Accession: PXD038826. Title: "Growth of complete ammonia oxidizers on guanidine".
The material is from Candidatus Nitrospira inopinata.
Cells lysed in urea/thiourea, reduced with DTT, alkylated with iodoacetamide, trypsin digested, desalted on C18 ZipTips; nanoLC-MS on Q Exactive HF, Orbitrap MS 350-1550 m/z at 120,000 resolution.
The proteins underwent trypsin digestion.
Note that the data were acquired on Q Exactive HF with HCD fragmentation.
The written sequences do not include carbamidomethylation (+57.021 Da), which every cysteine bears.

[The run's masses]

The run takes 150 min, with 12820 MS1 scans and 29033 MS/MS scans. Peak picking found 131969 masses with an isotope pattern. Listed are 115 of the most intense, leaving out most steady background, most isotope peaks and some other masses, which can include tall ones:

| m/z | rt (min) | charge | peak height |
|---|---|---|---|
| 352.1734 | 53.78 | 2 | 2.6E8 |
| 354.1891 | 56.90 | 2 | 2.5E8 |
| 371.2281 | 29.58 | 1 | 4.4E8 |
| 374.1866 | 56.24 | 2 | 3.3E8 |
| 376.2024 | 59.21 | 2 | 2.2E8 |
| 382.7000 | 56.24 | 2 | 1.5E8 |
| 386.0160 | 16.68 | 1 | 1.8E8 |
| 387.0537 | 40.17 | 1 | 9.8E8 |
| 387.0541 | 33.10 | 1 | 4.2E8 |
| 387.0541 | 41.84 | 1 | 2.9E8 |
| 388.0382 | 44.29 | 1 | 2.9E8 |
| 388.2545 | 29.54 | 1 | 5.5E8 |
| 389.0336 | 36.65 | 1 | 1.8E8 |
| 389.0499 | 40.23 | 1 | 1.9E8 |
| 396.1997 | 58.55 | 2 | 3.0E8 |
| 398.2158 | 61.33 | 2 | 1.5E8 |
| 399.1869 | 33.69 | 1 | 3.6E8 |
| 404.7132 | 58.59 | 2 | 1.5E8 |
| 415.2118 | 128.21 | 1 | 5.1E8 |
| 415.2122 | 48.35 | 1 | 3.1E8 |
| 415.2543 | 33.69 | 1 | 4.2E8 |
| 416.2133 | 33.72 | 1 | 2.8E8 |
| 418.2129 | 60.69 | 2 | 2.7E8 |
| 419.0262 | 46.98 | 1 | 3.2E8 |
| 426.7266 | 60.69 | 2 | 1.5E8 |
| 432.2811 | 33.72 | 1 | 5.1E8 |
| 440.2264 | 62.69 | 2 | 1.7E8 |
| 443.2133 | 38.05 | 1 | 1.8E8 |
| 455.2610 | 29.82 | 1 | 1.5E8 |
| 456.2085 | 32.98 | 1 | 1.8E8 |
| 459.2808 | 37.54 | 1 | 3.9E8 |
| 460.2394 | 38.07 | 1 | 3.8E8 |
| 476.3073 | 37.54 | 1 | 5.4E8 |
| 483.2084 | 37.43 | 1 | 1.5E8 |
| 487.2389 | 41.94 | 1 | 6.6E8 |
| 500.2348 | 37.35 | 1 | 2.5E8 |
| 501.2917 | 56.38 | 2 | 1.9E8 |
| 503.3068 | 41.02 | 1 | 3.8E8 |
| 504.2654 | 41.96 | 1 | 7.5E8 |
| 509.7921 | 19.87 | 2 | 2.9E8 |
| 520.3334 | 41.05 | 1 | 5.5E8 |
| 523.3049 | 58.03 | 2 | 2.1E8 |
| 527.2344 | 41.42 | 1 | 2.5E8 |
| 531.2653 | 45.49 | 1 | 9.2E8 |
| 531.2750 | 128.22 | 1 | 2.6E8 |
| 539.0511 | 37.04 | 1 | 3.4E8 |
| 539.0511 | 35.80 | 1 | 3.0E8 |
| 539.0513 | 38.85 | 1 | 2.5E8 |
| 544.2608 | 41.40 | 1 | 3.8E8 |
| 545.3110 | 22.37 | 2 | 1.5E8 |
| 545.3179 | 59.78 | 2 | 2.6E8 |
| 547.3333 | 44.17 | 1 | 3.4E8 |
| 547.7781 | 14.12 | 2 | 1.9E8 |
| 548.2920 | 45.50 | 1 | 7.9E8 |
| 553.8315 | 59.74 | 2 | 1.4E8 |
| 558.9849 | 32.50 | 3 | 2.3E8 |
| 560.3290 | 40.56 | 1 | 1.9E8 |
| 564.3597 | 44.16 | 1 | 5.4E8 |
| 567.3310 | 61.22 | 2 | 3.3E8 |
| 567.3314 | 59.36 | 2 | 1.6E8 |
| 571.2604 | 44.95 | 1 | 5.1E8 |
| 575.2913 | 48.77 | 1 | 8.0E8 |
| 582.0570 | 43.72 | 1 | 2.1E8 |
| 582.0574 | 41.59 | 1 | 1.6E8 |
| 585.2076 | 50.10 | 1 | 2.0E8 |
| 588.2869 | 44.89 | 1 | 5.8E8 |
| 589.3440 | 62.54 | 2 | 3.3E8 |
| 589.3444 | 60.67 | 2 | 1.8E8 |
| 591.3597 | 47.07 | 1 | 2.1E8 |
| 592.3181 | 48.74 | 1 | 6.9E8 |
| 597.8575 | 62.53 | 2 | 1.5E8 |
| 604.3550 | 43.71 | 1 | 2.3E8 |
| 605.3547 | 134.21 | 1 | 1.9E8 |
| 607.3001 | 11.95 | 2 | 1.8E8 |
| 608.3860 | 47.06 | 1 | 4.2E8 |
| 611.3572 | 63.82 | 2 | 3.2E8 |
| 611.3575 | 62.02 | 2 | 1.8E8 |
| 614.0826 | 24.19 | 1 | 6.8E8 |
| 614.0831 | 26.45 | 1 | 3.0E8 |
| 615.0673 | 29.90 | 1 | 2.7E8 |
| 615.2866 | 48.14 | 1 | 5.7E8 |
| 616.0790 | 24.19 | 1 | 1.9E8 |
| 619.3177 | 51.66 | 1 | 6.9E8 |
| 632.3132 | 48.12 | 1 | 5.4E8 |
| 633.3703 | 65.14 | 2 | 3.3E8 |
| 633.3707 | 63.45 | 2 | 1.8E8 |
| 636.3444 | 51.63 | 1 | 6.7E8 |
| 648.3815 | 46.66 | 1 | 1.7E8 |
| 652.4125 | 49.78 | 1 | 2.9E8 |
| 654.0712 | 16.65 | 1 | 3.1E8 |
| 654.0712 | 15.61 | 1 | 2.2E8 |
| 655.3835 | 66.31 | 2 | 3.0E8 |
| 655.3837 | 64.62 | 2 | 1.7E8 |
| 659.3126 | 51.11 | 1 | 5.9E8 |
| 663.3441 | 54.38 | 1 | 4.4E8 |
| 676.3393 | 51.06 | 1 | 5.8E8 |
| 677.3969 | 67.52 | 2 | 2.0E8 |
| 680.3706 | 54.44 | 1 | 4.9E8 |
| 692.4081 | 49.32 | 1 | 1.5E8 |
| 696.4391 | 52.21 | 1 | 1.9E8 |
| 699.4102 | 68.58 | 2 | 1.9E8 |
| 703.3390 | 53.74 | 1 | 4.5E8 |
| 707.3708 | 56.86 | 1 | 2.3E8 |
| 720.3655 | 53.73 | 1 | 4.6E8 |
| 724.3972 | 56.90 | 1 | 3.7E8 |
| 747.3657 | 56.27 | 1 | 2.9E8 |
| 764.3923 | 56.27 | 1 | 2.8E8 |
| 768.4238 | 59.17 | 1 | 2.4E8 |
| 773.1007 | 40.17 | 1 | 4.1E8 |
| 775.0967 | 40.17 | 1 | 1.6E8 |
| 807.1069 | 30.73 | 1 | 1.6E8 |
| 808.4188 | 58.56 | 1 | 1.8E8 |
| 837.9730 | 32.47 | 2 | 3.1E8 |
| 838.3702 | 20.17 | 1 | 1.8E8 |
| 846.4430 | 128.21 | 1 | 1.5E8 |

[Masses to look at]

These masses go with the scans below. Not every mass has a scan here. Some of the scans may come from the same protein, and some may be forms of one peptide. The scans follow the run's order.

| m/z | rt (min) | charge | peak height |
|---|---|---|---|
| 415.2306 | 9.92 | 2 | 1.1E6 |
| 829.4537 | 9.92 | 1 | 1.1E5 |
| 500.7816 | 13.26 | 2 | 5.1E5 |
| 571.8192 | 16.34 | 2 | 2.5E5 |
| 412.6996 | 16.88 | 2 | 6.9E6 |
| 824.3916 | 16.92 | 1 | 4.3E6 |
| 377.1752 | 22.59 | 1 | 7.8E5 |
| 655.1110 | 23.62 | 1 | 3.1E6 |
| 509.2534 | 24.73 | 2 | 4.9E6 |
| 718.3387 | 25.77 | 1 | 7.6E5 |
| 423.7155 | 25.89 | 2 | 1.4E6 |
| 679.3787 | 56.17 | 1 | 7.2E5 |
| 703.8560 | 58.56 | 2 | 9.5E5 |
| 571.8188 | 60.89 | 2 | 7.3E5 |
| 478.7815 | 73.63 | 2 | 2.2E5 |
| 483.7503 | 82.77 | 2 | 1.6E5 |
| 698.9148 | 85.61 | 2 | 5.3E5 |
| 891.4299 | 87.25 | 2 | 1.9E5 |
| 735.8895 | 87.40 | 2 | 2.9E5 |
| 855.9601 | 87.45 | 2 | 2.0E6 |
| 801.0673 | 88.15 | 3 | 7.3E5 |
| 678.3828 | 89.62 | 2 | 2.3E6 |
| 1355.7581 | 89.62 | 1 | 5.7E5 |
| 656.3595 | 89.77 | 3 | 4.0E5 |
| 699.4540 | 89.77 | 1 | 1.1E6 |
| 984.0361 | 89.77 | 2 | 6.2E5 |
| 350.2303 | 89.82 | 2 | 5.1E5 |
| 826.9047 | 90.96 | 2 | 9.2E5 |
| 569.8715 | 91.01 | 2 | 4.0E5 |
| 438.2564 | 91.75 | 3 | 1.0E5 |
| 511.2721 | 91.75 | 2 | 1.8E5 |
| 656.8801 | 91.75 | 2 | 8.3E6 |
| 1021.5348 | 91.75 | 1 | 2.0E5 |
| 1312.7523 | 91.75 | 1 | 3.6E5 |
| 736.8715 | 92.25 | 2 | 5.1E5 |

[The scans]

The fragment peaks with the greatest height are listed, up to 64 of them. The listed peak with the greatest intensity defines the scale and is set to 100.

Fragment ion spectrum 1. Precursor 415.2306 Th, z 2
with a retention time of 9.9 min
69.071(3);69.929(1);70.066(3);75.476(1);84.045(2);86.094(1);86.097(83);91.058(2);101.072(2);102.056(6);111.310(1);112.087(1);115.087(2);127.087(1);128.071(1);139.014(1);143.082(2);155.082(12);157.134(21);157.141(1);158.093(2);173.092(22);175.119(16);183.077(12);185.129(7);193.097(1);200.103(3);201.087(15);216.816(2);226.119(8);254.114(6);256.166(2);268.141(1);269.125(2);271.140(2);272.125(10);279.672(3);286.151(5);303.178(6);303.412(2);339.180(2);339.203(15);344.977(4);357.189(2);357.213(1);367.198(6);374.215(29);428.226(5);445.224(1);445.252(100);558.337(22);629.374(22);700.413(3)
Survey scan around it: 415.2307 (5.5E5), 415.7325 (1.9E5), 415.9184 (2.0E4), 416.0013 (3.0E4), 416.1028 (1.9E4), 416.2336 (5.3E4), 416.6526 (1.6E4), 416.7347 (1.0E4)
What it could be:
- EAAIAAQR	99%
Annotation: 84.045 E-H2O immonium; 86.097 L/I immonium; 101.072 Q immonium; 102.056 a1; 112.087 R-NH3 immonium; 115.087 internal AA-CO; 143.082 internal AA; 157.134 internal AI-CO; 158.093 y1-NH3; 173.092 a2; 175.119 y1; 183.077 b2-H2O; 185.129 internal AI; 200.103 internal AQ; 201.087 b2; 254.114 b3-H2O; 256.166 internal AAI; 271.140 internal AAQ; 272.125 b3; 279.672 y5^2+; 286.151 y2-NH3; 303.178 y2; 357.189 y3-NH3; 367.198 b4-H2O; 374.215 y3; 428.226 y4-NH3; 445.252 y4; 558.337 y5; 629.374 y6; 700.413 y7

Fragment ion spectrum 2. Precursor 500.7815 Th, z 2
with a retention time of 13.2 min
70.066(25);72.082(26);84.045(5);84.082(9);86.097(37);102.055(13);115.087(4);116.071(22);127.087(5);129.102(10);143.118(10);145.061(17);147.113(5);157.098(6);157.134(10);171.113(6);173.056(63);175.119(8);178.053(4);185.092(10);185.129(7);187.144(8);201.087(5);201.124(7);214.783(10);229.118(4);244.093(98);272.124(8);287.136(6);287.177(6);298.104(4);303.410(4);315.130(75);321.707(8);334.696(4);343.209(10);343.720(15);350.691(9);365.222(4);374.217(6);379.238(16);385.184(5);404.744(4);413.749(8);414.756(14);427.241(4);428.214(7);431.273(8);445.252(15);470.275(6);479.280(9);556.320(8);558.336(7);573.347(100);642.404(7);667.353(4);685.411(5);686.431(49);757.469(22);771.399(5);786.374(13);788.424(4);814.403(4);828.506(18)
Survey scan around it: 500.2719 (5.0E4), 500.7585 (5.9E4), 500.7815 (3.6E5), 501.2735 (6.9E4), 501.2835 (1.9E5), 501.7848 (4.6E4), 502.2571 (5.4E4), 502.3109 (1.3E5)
What it could be:
- (carb)-EAAIAAQRK	90%
Annotation: 84.045 E-H2O immonium; 84.082 K-NH3 immonium; 86.097 L/I immonium; 102.055 E immonium; 129.102 y1-H2O; 145.061 a1; 147.113 y1; 157.134 internal AI-CO; 173.056 b1; 185.129 internal AI; 244.093 b2; 287.136 a3; 287.177 y5^2+; 315.130 b3; 343.720 y6^2+; 379.238 y7^2+; 414.756 y8^2+; 427.241 internal AAQR; 428.214 b4; 431.273 y3; 556.320 y5-NH3; 573.347 y5; 686.431 y6; 757.469 y7; 828.506 y8

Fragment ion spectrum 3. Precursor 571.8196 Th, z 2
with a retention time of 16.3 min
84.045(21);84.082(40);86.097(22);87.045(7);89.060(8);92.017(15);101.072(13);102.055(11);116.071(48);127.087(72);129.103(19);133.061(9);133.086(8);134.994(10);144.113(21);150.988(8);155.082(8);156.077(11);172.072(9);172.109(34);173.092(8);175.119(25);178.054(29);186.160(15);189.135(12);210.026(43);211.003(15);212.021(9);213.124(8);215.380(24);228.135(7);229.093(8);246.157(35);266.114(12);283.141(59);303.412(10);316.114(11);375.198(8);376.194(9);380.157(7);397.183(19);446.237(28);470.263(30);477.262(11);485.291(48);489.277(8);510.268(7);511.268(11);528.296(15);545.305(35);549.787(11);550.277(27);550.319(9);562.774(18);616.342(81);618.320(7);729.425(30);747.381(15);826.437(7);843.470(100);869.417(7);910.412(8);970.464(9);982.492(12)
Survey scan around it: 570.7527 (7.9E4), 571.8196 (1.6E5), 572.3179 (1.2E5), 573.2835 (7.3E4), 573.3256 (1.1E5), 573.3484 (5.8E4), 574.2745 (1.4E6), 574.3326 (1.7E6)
What it could be:
- (carb)-KQNLAVAEAR	75%
- K(carb)QNLAVAEAR	10%
Annotation for the first candidate: 84.045 E-H2O immonium; 84.082 K-NH3 immonium; 86.097 L/I immonium; 101.072 Q immonium; 102.055 E immonium; 144.113 a1; 172.109 b1; 175.119 y1; 228.135 internal NL; 246.157 y2; 283.141 b2-NH3; 375.198 y3; 397.183 b3-NH3; 446.237 y4; 477.262 y9-H2O^2+; 510.268 b4-NH3; 545.305 y5; 616.342 y6; 729.425 y7; 826.437 y8-NH3; 843.470 y8

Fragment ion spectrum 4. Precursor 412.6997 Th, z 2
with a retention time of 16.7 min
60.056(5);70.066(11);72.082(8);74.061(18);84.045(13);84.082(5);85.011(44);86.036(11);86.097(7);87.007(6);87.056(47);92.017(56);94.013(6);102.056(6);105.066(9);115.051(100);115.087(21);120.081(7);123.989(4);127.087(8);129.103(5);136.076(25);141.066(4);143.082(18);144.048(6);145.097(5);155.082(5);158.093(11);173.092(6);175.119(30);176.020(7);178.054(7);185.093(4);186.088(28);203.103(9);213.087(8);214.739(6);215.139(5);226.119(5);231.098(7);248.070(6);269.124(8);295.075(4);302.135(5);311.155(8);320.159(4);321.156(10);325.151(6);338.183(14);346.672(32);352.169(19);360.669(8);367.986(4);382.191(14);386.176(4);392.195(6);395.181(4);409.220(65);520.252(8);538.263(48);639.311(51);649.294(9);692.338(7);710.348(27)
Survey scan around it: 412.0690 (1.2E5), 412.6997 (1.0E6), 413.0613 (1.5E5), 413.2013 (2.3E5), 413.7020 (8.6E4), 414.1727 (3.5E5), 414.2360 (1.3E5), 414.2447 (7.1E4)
What it could be:
- (carb)-AATEAYR	90%
Annotation: 74.061 T immonium; 84.045 E-H2O immonium; 87.056 a1; 102.056 E immonium; 115.051 b1; 136.076 Y immonium; 145.097 internal AT-CO; 155.082 internal AT-H2O; 158.093 a2; 173.092 internal AT; 175.119 y1; 186.088 b2; 203.103 internal TE-CO; 213.087 internal TE-H2O; 231.098 internal TE; 269.124 b3-H2O; 302.135 internal ATE; 311.155 y5-H2O^2+; 320.159 y5^2+; 321.156 y2-NH3; 338.183 y2; 346.672 y6-H2O^2+; 392.195 y3-NH3; 409.220 y3; 520.252 y4-H2O; 538.263 y4; 639.311 y5; 692.338 y6-H2O; 710.348 y6

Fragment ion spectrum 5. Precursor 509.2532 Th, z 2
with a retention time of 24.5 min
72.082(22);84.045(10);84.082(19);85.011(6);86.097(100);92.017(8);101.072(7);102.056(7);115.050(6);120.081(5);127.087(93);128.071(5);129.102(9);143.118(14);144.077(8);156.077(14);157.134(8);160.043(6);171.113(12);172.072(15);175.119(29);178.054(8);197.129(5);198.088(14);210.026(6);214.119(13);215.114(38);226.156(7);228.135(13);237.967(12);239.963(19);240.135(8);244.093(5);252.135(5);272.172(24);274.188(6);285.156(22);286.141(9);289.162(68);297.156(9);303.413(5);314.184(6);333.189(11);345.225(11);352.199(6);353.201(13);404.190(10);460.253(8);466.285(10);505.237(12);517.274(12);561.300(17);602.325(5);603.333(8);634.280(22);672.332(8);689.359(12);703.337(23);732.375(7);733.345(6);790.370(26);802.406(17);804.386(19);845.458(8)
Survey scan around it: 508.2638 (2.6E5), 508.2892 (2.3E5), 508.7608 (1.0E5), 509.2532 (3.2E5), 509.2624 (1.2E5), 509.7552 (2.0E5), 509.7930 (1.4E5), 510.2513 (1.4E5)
What it could be:
- (carb)-GLDQTDAVR	80%
Annotation: 72.082 V immonium; 84.045 Q-NH3 immonium; 86.097 L/I immonium; 101.072 Q immonium; 175.119 y1; 214.119 b2; 274.188 y2; 286.141 internal DAV; 345.225 y3; 460.253 y4; 561.300 y5; 672.332 y6-NH3; 689.359 y6; 804.386 y7

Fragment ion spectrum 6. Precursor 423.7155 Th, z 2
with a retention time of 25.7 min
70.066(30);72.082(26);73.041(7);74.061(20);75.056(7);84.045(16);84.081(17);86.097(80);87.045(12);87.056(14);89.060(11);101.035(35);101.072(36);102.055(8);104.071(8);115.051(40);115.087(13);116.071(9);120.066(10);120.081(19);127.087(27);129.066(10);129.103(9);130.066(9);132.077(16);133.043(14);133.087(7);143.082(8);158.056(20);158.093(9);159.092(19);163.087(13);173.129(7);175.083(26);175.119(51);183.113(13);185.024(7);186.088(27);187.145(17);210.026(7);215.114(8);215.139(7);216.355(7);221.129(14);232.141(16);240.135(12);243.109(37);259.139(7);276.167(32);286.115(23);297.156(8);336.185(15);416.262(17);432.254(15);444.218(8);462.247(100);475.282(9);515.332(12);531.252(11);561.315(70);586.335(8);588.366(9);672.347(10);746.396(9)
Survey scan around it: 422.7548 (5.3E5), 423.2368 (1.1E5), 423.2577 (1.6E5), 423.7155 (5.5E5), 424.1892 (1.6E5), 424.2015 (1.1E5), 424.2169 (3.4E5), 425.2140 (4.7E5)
What it could be:
- (carb)-GGQVWTR	85%
Annotation: 72.082 V immonium; 73.041 a1; 74.061 T immonium; 84.045 Q-NH3 immonium; 101.035 b1; 101.072 Q immonium; 158.056 b2; 158.093 y1-NH3; 159.092 W immonium; 175.119 y1; 259.139 y2-NH3; 276.167 y2; 286.115 b3; 336.185 y5-H2O^2+; 462.247 y3; 561.315 y4; 672.347 y5-NH3; 746.396 y6

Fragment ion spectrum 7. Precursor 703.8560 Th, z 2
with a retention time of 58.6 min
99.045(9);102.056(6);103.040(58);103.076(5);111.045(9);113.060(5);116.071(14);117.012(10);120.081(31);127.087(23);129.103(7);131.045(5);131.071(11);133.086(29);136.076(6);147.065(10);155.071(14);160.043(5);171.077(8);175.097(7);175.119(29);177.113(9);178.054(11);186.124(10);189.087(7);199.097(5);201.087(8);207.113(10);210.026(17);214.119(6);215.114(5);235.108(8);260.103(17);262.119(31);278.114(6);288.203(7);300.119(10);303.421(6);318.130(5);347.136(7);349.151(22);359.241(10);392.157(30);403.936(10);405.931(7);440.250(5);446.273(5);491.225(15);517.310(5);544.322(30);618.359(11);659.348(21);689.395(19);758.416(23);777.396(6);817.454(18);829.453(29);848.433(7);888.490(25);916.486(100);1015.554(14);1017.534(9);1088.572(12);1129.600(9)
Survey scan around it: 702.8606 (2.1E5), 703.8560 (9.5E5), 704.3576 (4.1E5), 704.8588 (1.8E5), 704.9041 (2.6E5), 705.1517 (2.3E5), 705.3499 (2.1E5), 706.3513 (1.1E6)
What it could be:
- TSEAEAQATASAIR with an M+1 precursor	99%
Annotation: 102.056 E immonium; 171.077 b2-H2O; 175.119 y1; 189.087 b2; 288.203 y2; 300.119 b3-H2O; 318.130 b3; 359.241 y3; 446.273 y4; 517.310 y5; 618.359 y6; 689.395 y7; 817.454 y8; 888.490 y9; 1017.534 y10; 1088.572 y11

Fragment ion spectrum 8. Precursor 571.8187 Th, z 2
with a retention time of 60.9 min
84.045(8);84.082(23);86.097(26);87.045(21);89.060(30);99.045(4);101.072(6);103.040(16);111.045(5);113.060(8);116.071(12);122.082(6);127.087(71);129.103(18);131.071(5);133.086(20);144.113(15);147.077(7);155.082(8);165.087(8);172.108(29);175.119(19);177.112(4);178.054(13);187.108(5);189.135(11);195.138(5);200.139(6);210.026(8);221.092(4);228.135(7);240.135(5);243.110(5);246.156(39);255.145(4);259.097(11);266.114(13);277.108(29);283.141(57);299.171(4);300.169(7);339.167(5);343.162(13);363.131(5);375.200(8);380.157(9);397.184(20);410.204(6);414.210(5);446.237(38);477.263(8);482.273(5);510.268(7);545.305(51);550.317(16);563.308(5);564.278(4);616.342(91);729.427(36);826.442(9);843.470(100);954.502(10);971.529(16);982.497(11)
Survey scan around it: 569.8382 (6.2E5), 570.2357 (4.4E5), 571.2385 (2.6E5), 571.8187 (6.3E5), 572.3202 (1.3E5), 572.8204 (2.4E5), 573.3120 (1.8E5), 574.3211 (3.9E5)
What it could be:
- (carb)-KQNLAVAEAR	75%
- K(carb)QNLAVAEAR	15%
Annotation for the first candidate: 84.045 E-H2O immonium; 84.082 K-NH3 immonium; 86.097 L/I immonium; 101.072 Q immonium; 144.113 a1; 172.108 b1; 175.119 y1; 200.139 internal NL-CO; 228.135 internal NL; 243.110 internal QN; 246.156 y2; 283.141 b2-NH3; 299.171 internal NLA; 300.169 b2; 375.200 y3; 397.184 b3-NH3; 414.210 b3; 446.237 y4; 477.263 y9-H2O^2+; 510.268 b4-NH3; 545.305 y5; 563.308 prec-NH3^2+; 616.342 y6; 729.427 y7; 826.442 y8-NH3; 843.470 y8; 954.502 y9-NH3; 971.529 y9

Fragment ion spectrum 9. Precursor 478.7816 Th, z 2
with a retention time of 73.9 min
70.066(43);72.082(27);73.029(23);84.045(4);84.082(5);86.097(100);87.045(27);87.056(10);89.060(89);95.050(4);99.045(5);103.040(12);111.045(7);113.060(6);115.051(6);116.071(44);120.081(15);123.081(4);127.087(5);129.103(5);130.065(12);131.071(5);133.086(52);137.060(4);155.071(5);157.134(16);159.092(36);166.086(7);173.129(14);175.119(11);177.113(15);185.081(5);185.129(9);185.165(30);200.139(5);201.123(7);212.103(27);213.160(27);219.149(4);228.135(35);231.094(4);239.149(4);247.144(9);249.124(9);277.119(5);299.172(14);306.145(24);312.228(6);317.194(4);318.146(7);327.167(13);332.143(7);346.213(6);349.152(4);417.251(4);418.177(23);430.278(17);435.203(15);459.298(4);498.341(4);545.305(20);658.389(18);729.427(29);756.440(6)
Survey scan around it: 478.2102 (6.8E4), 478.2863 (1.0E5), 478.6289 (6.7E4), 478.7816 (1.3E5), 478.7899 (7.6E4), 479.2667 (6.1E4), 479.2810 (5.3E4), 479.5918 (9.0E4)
What it could be:
- (carb)-AIALDLAAR	85%
Annotation: 86.097 L/I immonium; 87.056 a1; 115.051 b1; 175.119 y1; 200.139 a2; 228.135 b2; 299.172 b3; 317.194 y3; 430.278 y4; 545.305 y5; 658.389 y6; 729.427 y7

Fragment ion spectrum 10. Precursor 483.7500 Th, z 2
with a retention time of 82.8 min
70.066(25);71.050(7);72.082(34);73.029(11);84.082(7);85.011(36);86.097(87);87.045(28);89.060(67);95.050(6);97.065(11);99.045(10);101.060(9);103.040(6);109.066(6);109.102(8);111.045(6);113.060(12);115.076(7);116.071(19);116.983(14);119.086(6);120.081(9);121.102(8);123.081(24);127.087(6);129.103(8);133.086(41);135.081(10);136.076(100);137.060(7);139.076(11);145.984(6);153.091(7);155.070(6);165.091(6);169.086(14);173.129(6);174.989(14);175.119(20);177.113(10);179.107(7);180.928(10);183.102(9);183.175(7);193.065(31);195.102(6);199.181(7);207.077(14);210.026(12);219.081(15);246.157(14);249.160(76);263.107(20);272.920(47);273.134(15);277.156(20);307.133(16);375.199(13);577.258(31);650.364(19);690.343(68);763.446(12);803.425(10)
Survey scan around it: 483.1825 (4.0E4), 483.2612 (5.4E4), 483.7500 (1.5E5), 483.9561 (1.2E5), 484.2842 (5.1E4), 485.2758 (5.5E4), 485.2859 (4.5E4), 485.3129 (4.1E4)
What it could be:
- YLLSDEAR	98%
Annotation: 86.097 L/I immonium; 136.076 Y immonium; 175.119 y1; 246.157 y2; 249.160 a2; 277.156 b2; 375.199 y3; 577.258 y5; 690.343 y6; 803.425 y7

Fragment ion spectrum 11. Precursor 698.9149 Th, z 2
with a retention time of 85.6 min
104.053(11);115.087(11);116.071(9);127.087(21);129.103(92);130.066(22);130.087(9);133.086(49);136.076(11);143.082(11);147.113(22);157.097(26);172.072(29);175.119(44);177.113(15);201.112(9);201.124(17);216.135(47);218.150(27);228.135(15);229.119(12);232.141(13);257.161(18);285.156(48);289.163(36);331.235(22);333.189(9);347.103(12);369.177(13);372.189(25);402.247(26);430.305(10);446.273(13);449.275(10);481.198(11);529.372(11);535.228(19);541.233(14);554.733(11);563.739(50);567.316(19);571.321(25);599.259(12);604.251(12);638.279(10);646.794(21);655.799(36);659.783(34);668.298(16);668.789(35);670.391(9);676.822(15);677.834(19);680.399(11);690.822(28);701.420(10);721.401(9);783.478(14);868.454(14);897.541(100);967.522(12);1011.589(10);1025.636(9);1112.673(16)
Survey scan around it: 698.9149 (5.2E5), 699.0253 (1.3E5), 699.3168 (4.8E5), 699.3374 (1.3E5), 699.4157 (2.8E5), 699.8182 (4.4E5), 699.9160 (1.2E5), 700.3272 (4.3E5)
What it could be:
- (carb)-GALSKPVGDVVLAK	85%
Annotation: 129.103 y1-H2O; 130.087 y1-NH3; 147.113 y1; 172.072 b2; 201.124 y2-NH3; 218.150 y2; 257.161 a3; 285.156 b3; 331.235 y3; 369.177 internal PVGD; 372.189 b4; 430.305 y4; 449.275 y9^2+; 529.372 y5; 567.316 internal PVGDVV; 701.420 y7; 868.454 b9; 897.541 y9; 967.522 b10; 1025.636 y10; 1112.673 y11

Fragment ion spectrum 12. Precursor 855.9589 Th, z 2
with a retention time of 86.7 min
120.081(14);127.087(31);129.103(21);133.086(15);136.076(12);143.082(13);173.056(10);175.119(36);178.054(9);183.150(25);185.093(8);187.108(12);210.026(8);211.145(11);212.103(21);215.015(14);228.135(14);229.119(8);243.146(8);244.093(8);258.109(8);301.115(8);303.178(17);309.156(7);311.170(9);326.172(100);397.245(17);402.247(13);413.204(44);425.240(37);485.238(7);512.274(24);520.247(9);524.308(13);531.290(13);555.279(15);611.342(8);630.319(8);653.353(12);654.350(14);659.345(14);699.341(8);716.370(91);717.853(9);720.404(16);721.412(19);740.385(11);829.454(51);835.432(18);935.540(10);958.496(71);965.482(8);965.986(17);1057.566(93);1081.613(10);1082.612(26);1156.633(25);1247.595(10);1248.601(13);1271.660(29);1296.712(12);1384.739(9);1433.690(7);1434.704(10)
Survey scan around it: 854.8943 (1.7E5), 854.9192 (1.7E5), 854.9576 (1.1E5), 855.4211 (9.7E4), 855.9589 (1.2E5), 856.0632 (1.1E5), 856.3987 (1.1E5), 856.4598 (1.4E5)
What it could be:
- (carb)-VSPLDVVEIGQEVQR	85%
Annotation: 143.082 b1; 175.119 y1; 183.150 internal PL-CO; 185.093 internal SP; 211.145 internal PL; 212.103 b2-H2O; 228.135 internal VQ; 229.119 internal LD; 258.109 internal QE; 303.178 y2; 309.156 b3-H2O; 326.172 internal PLD; 402.247 y3; 413.204 internal SPLD; 425.240 internal PLDV; 485.238 internal QEVQ; 524.308 internal PLDVV; 531.290 y4; 555.279 b5; 653.353 internal PLDVVE; 654.350 b6; 659.345 y5; 699.341 y6-NH3; 716.370 y6; 829.454 y7; 958.496 y8; 1057.566 y9; 1156.633 y10; 1271.660 y11; 1384.739 y12

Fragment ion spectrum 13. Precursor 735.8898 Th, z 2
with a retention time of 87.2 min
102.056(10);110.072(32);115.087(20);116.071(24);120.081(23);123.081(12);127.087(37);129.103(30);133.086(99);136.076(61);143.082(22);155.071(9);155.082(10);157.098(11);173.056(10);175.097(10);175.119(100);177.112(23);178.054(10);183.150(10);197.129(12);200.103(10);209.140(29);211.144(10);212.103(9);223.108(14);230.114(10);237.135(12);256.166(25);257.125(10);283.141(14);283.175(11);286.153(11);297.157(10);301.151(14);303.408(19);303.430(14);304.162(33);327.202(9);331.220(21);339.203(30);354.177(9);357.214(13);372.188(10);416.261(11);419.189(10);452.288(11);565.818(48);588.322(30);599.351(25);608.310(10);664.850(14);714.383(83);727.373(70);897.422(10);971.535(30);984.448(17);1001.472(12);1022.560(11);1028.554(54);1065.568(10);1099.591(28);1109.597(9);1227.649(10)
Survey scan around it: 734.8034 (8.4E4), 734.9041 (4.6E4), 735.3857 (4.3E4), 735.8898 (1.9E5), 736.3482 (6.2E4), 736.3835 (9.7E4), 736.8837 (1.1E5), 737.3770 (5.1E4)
What it could be:
- AATGAAGPFQPVLDR	99%
Annotation: 115.087 a2; 120.081 F immonium; 143.082 b2; 175.119 y1; 200.103 internal GAA; 212.103 internal ATG-H2O; 230.114 internal ATG; 257.125 internal GAAG; 283.141 b4-H2O; 297.157 internal AAGP; 301.151 b4; 354.177 b5-H2O; 372.188 b5; 599.351 y5; 664.850 y13^2+; 727.373 prec-NH3^2+; 971.535 y8; 1028.554 y9; 1099.591 y10; 1227.649 y12

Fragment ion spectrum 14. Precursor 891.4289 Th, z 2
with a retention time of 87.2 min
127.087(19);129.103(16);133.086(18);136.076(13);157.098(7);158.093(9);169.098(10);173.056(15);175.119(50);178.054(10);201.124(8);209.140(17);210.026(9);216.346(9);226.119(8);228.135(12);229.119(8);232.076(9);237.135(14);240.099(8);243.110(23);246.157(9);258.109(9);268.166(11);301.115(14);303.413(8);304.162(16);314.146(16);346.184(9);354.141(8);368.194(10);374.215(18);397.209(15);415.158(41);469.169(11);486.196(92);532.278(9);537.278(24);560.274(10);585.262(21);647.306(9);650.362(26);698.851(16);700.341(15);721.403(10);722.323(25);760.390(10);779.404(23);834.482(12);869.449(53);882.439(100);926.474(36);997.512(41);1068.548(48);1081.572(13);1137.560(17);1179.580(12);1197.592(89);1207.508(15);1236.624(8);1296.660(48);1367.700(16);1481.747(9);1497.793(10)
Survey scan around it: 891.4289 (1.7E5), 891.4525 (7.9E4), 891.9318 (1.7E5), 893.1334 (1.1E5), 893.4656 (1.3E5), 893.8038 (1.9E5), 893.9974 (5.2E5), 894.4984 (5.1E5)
What it could be:
- (carb)-EQNAVEAAFELYQAR	90%
Annotation: 136.076 Y immonium; 158.093 y1-NH3; 173.056 b1; 175.119 y1; 201.124 internal VE-CO; 229.119 internal VE; 243.110 internal QN; 246.157 y2; 301.115 b2; 314.146 internal QNA; 374.215 y3; 415.158 b3; 469.169 b4-NH3; 486.196 b4; 537.278 y4; 585.262 b5; 650.362 y5; 779.404 y6; 926.474 y7; 997.512 y8; 1068.548 y9; 1179.580 y10-H2O; 1197.592 y10; 1296.660 y11; 1367.700 y12; 1481.747 y13

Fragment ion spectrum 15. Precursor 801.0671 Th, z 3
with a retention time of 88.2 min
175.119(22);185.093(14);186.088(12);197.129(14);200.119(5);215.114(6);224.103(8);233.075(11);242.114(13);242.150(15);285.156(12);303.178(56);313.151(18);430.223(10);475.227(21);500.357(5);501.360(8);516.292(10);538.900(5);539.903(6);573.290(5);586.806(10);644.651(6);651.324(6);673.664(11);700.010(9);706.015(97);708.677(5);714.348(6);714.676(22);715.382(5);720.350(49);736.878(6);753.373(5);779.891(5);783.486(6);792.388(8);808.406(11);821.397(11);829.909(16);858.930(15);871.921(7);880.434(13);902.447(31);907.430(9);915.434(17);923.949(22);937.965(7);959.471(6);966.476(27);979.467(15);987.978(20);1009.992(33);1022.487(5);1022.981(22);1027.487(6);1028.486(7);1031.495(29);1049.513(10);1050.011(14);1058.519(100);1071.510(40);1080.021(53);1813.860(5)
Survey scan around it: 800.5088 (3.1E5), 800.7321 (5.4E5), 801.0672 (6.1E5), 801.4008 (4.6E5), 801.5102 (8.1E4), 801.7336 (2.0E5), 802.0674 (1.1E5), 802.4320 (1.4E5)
What it could be: unidentified

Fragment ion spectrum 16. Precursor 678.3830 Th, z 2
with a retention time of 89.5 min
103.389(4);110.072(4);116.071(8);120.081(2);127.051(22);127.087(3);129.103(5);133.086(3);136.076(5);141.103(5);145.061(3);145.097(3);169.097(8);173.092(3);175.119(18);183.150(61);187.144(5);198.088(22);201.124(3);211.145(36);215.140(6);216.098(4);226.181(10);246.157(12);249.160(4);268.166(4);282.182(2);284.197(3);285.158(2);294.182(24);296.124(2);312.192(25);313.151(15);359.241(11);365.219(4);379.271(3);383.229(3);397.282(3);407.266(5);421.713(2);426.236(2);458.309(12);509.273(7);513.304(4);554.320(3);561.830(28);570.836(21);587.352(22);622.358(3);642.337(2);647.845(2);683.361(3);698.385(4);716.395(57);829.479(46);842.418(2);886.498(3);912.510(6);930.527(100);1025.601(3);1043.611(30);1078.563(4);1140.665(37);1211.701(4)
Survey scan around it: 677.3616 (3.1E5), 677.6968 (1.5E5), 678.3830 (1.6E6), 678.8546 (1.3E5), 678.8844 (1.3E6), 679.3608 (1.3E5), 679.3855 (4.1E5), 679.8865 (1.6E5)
What it could be:
- (carb)-TAPLTIEEVLAR	85%
Annotation: 141.103 internal AP-CO; 145.061 b1; 169.097 internal AP; 175.119 y1; 183.150 internal PL-CO; 187.144 internal LT-CO; 198.088 b2-H2O; 211.145 internal PL; 215.140 internal LT; 216.098 b2; 246.157 y2; 282.182 internal APL; 284.197 internal VLA; 285.158 a3; 294.182 internal PLT-H2O; 312.192 internal PLT; 313.151 b3; 359.241 y3; 383.229 internal APLT; 426.236 b4; 458.309 y4; 509.273 b5-H2O; 513.304 y9-H2O^2+; 554.320 internal PLTIE; 561.830 y10-H2O^2+; 570.836 y10^2+; 587.352 y5; 622.358 b6-H2O; 683.361 internal PLTIEE; 698.385 y6-H2O; 716.395 y6; 829.479 y7; 912.510 y8-H2O; 930.527 y8; 1025.601 y9-H2O; 1043.611 y9; 1140.665 y10; 1211.701 y11

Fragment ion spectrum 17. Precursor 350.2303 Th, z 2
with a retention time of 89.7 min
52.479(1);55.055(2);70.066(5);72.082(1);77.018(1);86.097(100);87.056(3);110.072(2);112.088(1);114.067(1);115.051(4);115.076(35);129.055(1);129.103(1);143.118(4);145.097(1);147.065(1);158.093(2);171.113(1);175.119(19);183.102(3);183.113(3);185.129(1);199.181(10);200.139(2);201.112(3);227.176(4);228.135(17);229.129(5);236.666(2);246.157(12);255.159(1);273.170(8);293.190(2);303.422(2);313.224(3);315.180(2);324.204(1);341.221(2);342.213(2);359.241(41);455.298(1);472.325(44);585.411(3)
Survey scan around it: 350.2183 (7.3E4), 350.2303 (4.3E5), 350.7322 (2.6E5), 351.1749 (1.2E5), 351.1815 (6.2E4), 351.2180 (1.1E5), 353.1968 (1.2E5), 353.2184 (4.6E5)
What it could be:
- GGLLLAR	95%
Annotation: 86.097 L/I immonium; 87.056 a2; 112.088 R-NH3 immonium; 115.051 b2; 143.118 internal GL-CO; 158.093 y1-NH3; 171.113 internal GL; 175.119 y1; 185.129 internal LA; 199.181 internal LL-CO; 200.139 a3; 227.176 internal LL; 228.135 b3; 229.129 y2-NH3; 236.666 y4^2+; 246.157 y2; 313.224 a4; 341.221 b4; 342.213 y3-NH3; 359.241 y3; 455.298 y4-NH3; 472.325 y4; 585.411 y5

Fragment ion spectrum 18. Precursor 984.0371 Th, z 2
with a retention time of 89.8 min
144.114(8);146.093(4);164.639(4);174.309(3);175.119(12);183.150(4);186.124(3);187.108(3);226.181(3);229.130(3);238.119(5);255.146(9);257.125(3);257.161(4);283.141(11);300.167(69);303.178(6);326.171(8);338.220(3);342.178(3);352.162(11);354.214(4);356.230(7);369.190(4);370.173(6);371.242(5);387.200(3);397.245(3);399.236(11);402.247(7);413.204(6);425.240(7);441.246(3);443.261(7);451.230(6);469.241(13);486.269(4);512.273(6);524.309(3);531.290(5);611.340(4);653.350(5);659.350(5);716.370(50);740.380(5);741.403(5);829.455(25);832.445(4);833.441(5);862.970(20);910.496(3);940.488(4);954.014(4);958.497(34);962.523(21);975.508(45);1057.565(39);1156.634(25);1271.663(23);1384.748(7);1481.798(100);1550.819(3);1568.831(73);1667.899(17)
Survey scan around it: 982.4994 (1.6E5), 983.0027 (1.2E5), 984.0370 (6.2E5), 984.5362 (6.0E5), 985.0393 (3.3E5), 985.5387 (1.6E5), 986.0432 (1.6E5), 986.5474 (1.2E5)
Relative to scan 12, the neutral mass is about 256.16 Da heavier. The peaks in common include that scan's y5, y6, y7, y8, y9, y10, y11 and y12. Moved by the same mass: that scan's b1 to 399.236 (b4 here), b6 to 910.496 (b9 here).
What it could be:
- AGK(carb)VSPLDVVEIGQEVQR	85%
Annotation: 175.119 y1; 187.108 internal VS; 229.130 internal GK(carb); 283.141 b3-NH3; 300.167 b3; 303.178 y2; 326.171 internal PLD; 371.242 a4; 397.245 internal VSPL; 399.236 b4; 402.247 y3; 413.204 internal SPLD; 425.240 internal PLDV; 469.241 b5-NH3; 486.269 b5; 524.309 internal PLDVV; 531.290 y4; 653.350 internal PLDVVE; 659.350 y5; 716.370 y6; 741.403 y13^2+; 829.455 y7; 910.496 b9; 940.488 y8-H2O; 958.497 y8; 1057.565 y9; 1156.634 y10; 1271.663 y11; 1384.748 y12; 1481.798 y13; 1550.819 y14-H2O; 1568.831 y14; 1667.899 y15

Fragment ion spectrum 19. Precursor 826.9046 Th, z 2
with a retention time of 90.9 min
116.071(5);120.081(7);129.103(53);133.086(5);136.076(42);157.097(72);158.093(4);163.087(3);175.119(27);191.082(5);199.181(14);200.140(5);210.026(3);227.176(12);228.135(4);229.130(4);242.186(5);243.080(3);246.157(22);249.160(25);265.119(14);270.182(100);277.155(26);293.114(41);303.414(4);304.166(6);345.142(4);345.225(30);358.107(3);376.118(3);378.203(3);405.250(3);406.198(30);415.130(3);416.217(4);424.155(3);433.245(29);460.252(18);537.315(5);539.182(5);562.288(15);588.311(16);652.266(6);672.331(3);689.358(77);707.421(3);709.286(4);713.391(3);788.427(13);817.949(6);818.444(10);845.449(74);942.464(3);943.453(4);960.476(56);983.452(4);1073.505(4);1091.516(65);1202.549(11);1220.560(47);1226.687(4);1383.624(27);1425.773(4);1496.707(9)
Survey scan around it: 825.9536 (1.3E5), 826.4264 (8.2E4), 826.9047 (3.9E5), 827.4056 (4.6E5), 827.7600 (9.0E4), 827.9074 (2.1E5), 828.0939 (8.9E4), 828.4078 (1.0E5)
What it could be:
- (carb)-ILYEMDGVTQDVAR	90%
Annotation: 129.103 a1; 136.076 Y immonium; 157.097 b1; 158.093 y1-NH3; 175.119 y1; 229.130 y2-NH3; 242.186 a2; 246.157 y2; 249.160 internal LY-CO; 265.119 internal YE-CO; 270.182 b2; 277.155 internal LY; 293.114 internal YE; 345.142 internal TQD; 345.225 y3; 358.107 internal EMD-H2O; 376.118 internal EMD; 405.250 a3; 406.198 internal LYE; 424.155 internal YEM; 433.245 b3; 460.252 y4; 539.182 internal YEMD; 562.288 b4; 588.311 y5; 672.331 y6-NH3; 689.358 y6; 788.427 y7; 845.449 y8; 942.464 y9-H2O; 943.453 y9-NH3; 960.476 y9; 1073.505 y10-H2O; 1091.516 y10; 1202.549 y11-H2O; 1220.560 y11; 1383.624 y12; 1496.707 y13

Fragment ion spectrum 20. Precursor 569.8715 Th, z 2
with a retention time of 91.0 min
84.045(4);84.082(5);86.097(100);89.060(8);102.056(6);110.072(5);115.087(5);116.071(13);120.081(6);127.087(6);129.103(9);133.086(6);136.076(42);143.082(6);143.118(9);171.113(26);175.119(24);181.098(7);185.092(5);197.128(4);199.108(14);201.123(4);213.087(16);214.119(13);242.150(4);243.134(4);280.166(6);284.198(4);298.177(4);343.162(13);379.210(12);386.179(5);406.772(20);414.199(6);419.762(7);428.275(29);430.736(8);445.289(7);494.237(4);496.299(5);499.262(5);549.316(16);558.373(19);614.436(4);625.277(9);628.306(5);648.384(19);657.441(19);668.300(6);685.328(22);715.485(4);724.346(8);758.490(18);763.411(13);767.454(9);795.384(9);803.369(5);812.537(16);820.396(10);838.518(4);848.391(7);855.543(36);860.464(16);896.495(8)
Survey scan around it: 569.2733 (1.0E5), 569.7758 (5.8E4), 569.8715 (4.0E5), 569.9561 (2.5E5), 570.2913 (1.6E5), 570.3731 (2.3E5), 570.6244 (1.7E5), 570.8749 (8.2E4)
What it could be:
- LPVATK(carb)LVVR	30%
Annotation: 86.097 L/I immonium; 175.119 y1; 657.441 y5; 758.490 y6

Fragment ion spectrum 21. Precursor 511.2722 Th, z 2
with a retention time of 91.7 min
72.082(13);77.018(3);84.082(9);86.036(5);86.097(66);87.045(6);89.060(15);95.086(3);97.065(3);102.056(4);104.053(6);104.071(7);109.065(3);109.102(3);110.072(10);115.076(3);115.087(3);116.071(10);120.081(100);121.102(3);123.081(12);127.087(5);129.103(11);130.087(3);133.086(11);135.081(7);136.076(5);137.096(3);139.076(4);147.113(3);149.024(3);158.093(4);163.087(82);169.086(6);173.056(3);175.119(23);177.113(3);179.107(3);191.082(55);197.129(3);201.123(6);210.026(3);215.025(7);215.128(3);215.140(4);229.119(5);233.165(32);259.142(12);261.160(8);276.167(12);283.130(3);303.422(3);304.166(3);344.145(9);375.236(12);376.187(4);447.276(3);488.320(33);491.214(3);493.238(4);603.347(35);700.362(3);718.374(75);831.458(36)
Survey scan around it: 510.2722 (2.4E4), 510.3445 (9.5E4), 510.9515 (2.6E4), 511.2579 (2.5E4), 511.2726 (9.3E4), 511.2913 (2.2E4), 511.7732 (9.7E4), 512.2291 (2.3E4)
What it could be:
- (carb)-FLDDLVTR	90%
Annotation: 72.082 V immonium; 86.097 L/I immonium; 120.081 F immonium; 158.093 y1-NH3; 163.087 a1; 175.119 y1; 191.082 b1; 201.123 internal VT; 229.119 internal LD; 259.142 y2-NH3; 276.167 y2; 304.166 b2; 344.145 internal LDD; 375.236 y3; 488.320 y4; 603.347 y5; 700.362 y6-H2O; 718.374 y6; 831.458 y7

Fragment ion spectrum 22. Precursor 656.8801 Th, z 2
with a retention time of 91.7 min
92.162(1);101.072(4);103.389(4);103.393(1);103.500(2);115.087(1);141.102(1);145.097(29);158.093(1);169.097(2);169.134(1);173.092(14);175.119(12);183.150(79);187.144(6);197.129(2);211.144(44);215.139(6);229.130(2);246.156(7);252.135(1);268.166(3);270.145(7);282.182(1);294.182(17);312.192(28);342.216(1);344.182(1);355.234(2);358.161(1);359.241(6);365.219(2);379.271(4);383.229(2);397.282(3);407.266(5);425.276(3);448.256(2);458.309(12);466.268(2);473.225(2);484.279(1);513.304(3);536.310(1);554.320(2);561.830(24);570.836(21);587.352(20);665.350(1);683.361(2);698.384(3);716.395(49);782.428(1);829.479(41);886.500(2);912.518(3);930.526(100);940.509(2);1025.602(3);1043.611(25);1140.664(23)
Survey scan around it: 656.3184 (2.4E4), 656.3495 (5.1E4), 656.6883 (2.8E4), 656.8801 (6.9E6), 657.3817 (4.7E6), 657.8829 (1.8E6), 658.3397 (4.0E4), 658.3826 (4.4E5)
Against scan 16, the neutral mass is about 43.01 Da lighter. Recurring here: that scan's y4, y5, y6, y7, y8, y9, y10 and y10^2+. Shifted by that mass: that scan's b2 to 173.092, b3 to 270.145, b4 to 383.229.
What it could be:
- TAPLTIEEVLAR	99%
Annotation: 141.102 internal AP-CO; 145.097 a2; 158.093 y1-NH3; 169.097 internal AP; 173.092 b2; 175.119 y1; 183.150 internal PL-CO; 187.144 internal LT-CO; 197.129 internal LT-H2O; 211.144 internal PL; 215.139 internal LT; 229.130 y2-NH3; 246.156 y2; 252.135 b3-H2O; 270.145 b3; 282.182 internal APL; 294.182 internal PLT-H2O; 312.192 internal PLT; 342.216 y3-NH3; 344.182 internal TIE; 355.234 a4; 358.161 internal EEV; 359.241 y3; 365.219 b4-H2O; 383.229 b4; 425.276 internal PLTI; 458.309 y4; 466.268 b5-H2O; 473.225 internal TIEE; 484.279 b5; 513.304 y9-H2O^2+; 554.320 internal PLTIE; 561.830 y10-H2O^2+; 570.836 y10^2+; 587.352 y5; 683.361 internal PLTIEE; 698.384 y6-H2O; 716.395 y6; 829.479 y7; 912.518 y8-H2O; 930.526 y8; 1025.602 y9-H2O; 1043.611 y9; 1140.664 y10

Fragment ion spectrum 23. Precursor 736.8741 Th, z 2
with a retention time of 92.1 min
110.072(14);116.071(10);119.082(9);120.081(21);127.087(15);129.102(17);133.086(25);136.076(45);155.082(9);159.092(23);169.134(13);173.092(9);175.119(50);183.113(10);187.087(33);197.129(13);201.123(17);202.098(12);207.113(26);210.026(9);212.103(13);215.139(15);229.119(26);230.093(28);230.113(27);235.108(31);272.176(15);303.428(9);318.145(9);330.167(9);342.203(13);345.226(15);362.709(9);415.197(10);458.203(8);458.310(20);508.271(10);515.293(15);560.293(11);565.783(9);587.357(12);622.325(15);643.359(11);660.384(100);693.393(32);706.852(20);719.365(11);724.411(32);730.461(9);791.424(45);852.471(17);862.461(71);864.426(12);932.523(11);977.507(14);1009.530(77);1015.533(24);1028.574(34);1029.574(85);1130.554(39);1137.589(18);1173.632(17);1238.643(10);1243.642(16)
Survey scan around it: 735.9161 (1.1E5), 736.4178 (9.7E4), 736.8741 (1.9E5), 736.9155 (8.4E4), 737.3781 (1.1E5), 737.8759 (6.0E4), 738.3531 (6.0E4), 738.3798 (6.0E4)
What it could be:
- YATQFAMPLFQR	99%
Annotation: 120.081 F immonium; 136.076 Y immonium; 175.119 y1; 207.113 a2; 235.108 b2; 318.145 b3-H2O; 643.359 y5-NH3; 660.384 y5; 791.424 y6; 862.461 y7; 1009.530 y8; 1137.589 y9; 1238.643 y10

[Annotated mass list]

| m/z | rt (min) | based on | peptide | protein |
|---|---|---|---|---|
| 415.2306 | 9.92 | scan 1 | EAAIAAQR | Putative Outer membrane efflux protein (A0A0S4KT17) |
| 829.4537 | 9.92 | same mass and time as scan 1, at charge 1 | EAAIAAQR | Putative Outer membrane efflux protein (A0A0S4KT17) |
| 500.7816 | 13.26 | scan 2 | (carb)-EAAIAAQRK | Putative Outer membrane efflux protein (A0A0S4KT17) |
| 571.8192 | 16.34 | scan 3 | (carb)-KQNLAVAEAR (site uncertain) | Putative Outer membrane efflux protein (A0A0S4KT17) |
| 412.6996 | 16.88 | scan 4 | (carb)-AATEAYR | Putative Outer membrane efflux protein (A0A0S4KT17) |
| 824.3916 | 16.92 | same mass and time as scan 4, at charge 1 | (carb)-AATEAYR | Putative Outer membrane efflux protein (A0A0S4KT17) |
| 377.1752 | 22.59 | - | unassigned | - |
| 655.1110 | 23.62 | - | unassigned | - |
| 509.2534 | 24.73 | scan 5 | (carb)-GLDQTDAVR (uncertain) | peptidylprolyl isomerase (A0A0S4KVQ5), if the peptide is right |
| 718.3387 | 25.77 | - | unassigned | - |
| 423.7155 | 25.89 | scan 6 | (carb)-GGQVWTR | rplP |
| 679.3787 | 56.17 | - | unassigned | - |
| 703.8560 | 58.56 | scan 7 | TSEAEAQATASAIR with an M+1 precursor | fabG |
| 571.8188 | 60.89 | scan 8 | (carb)-KQNLAVAEAR (site uncertain) | Putative Outer membrane efflux protein (A0A0S4KT17) |
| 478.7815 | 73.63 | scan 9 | (carb)-AIALDLAAR | fabG |
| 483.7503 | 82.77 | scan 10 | YLLSDEAR | fabG |
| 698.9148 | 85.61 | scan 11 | (carb)-GALSKPVGDVVLAK | Putative Outer membrane efflux protein (A0A0S4KT17) |
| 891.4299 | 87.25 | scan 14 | (carb)-EQNAVEAAFELYQAR | Putative Outer membrane efflux protein (A0A0S4KT17) |
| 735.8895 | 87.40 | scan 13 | AATGAAGPFQPVLDR | Putative Peptidase M (A0A0S4KS37) |
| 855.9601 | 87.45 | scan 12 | (carb)-VSPLDVVEIGQEVQR | Putative Outer membrane efflux protein (A0A0S4KT17) |
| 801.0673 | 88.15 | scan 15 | unassigned | - |
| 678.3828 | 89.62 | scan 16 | (carb)-TAPLTIEEVLAR | Putative Outer membrane efflux protein (A0A0S4KT17) |
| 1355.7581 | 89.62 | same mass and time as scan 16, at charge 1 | (carb)-TAPLTIEEVLAR | Putative Outer membrane efflux protein (A0A0S4KT17) |
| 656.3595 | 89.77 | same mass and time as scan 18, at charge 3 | AGK(carb)VSPLDVVEIGQEVQR | Putative Outer membrane efflux protein (A0A0S4KT17) |
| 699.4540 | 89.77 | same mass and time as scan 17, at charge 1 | GGLLLAR | Putative Outer membrane efflux protein (A0A0S4KT17) |
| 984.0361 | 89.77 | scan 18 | AGK(carb)VSPLDVVEIGQEVQR | Putative Outer membrane efflux protein (A0A0S4KT17) |
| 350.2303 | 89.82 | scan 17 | GGLLLAR | Putative Outer membrane efflux protein (A0A0S4KT17) |
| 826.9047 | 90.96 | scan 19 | (carb)-ILYEMDGVTQDVAR | rplP |
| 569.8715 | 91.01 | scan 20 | LPVATK(carb)LVVR (only a guess) | rplP, if the peptide is right |
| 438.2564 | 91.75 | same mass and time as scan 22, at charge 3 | TAPLTIEEVLAR | Putative Outer membrane efflux protein (A0A0S4KT17) |
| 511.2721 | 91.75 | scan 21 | (carb)-FLDDLVTR | peptidylprolyl isomerase (A0A0S4KVQ5) |
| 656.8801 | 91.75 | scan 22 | TAPLTIEEVLAR | Putative Outer membrane efflux protein (A0A0S4KT17) |
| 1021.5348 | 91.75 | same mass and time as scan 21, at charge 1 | (carb)-FLDDLVTR | peptidylprolyl isomerase (A0A0S4KVQ5) |
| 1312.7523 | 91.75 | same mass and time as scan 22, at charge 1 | TAPLTIEEVLAR | Putative Outer membrane efflux protein (A0A0S4KT17) |
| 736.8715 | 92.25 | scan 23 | YATQFAMPLFQR | Putative Outer membrane efflux protein (A0A0S4KT17) |

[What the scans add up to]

- Scans 1, 2, 3, 4, 8, 11, 12, 14, 16, 17, 18, 22 and 23: 11 peptides of Putative Outer membrane efflux protein (NITINOP_0491, A0A0S4KT17, Candidatus Nitrospira). These scans cover residues 34-45, 221-230, 240-257, 260-268, 369-380, 427-433, 460-474 and 482-502 of its 521 residues.
- Scans 6 and 19: 2 peptides of Large ribosomal subunit protein uL16 (rplP, A0A0S4KQR9, Candidatus Nitrospira). These scans cover residues 61-67 and 102-115 of its 139 residues. Scan 20 may belong here too.
- Scans 7, 9 and 10: 3 peptides of 3-oxoacyl-(Acyl-carrier-protein) reductase (fabG, A0A0S4KPE4, Candidatus Nitrospira). These scans cover residues 18-26, 36-49 and 222-229 of its 244 residues.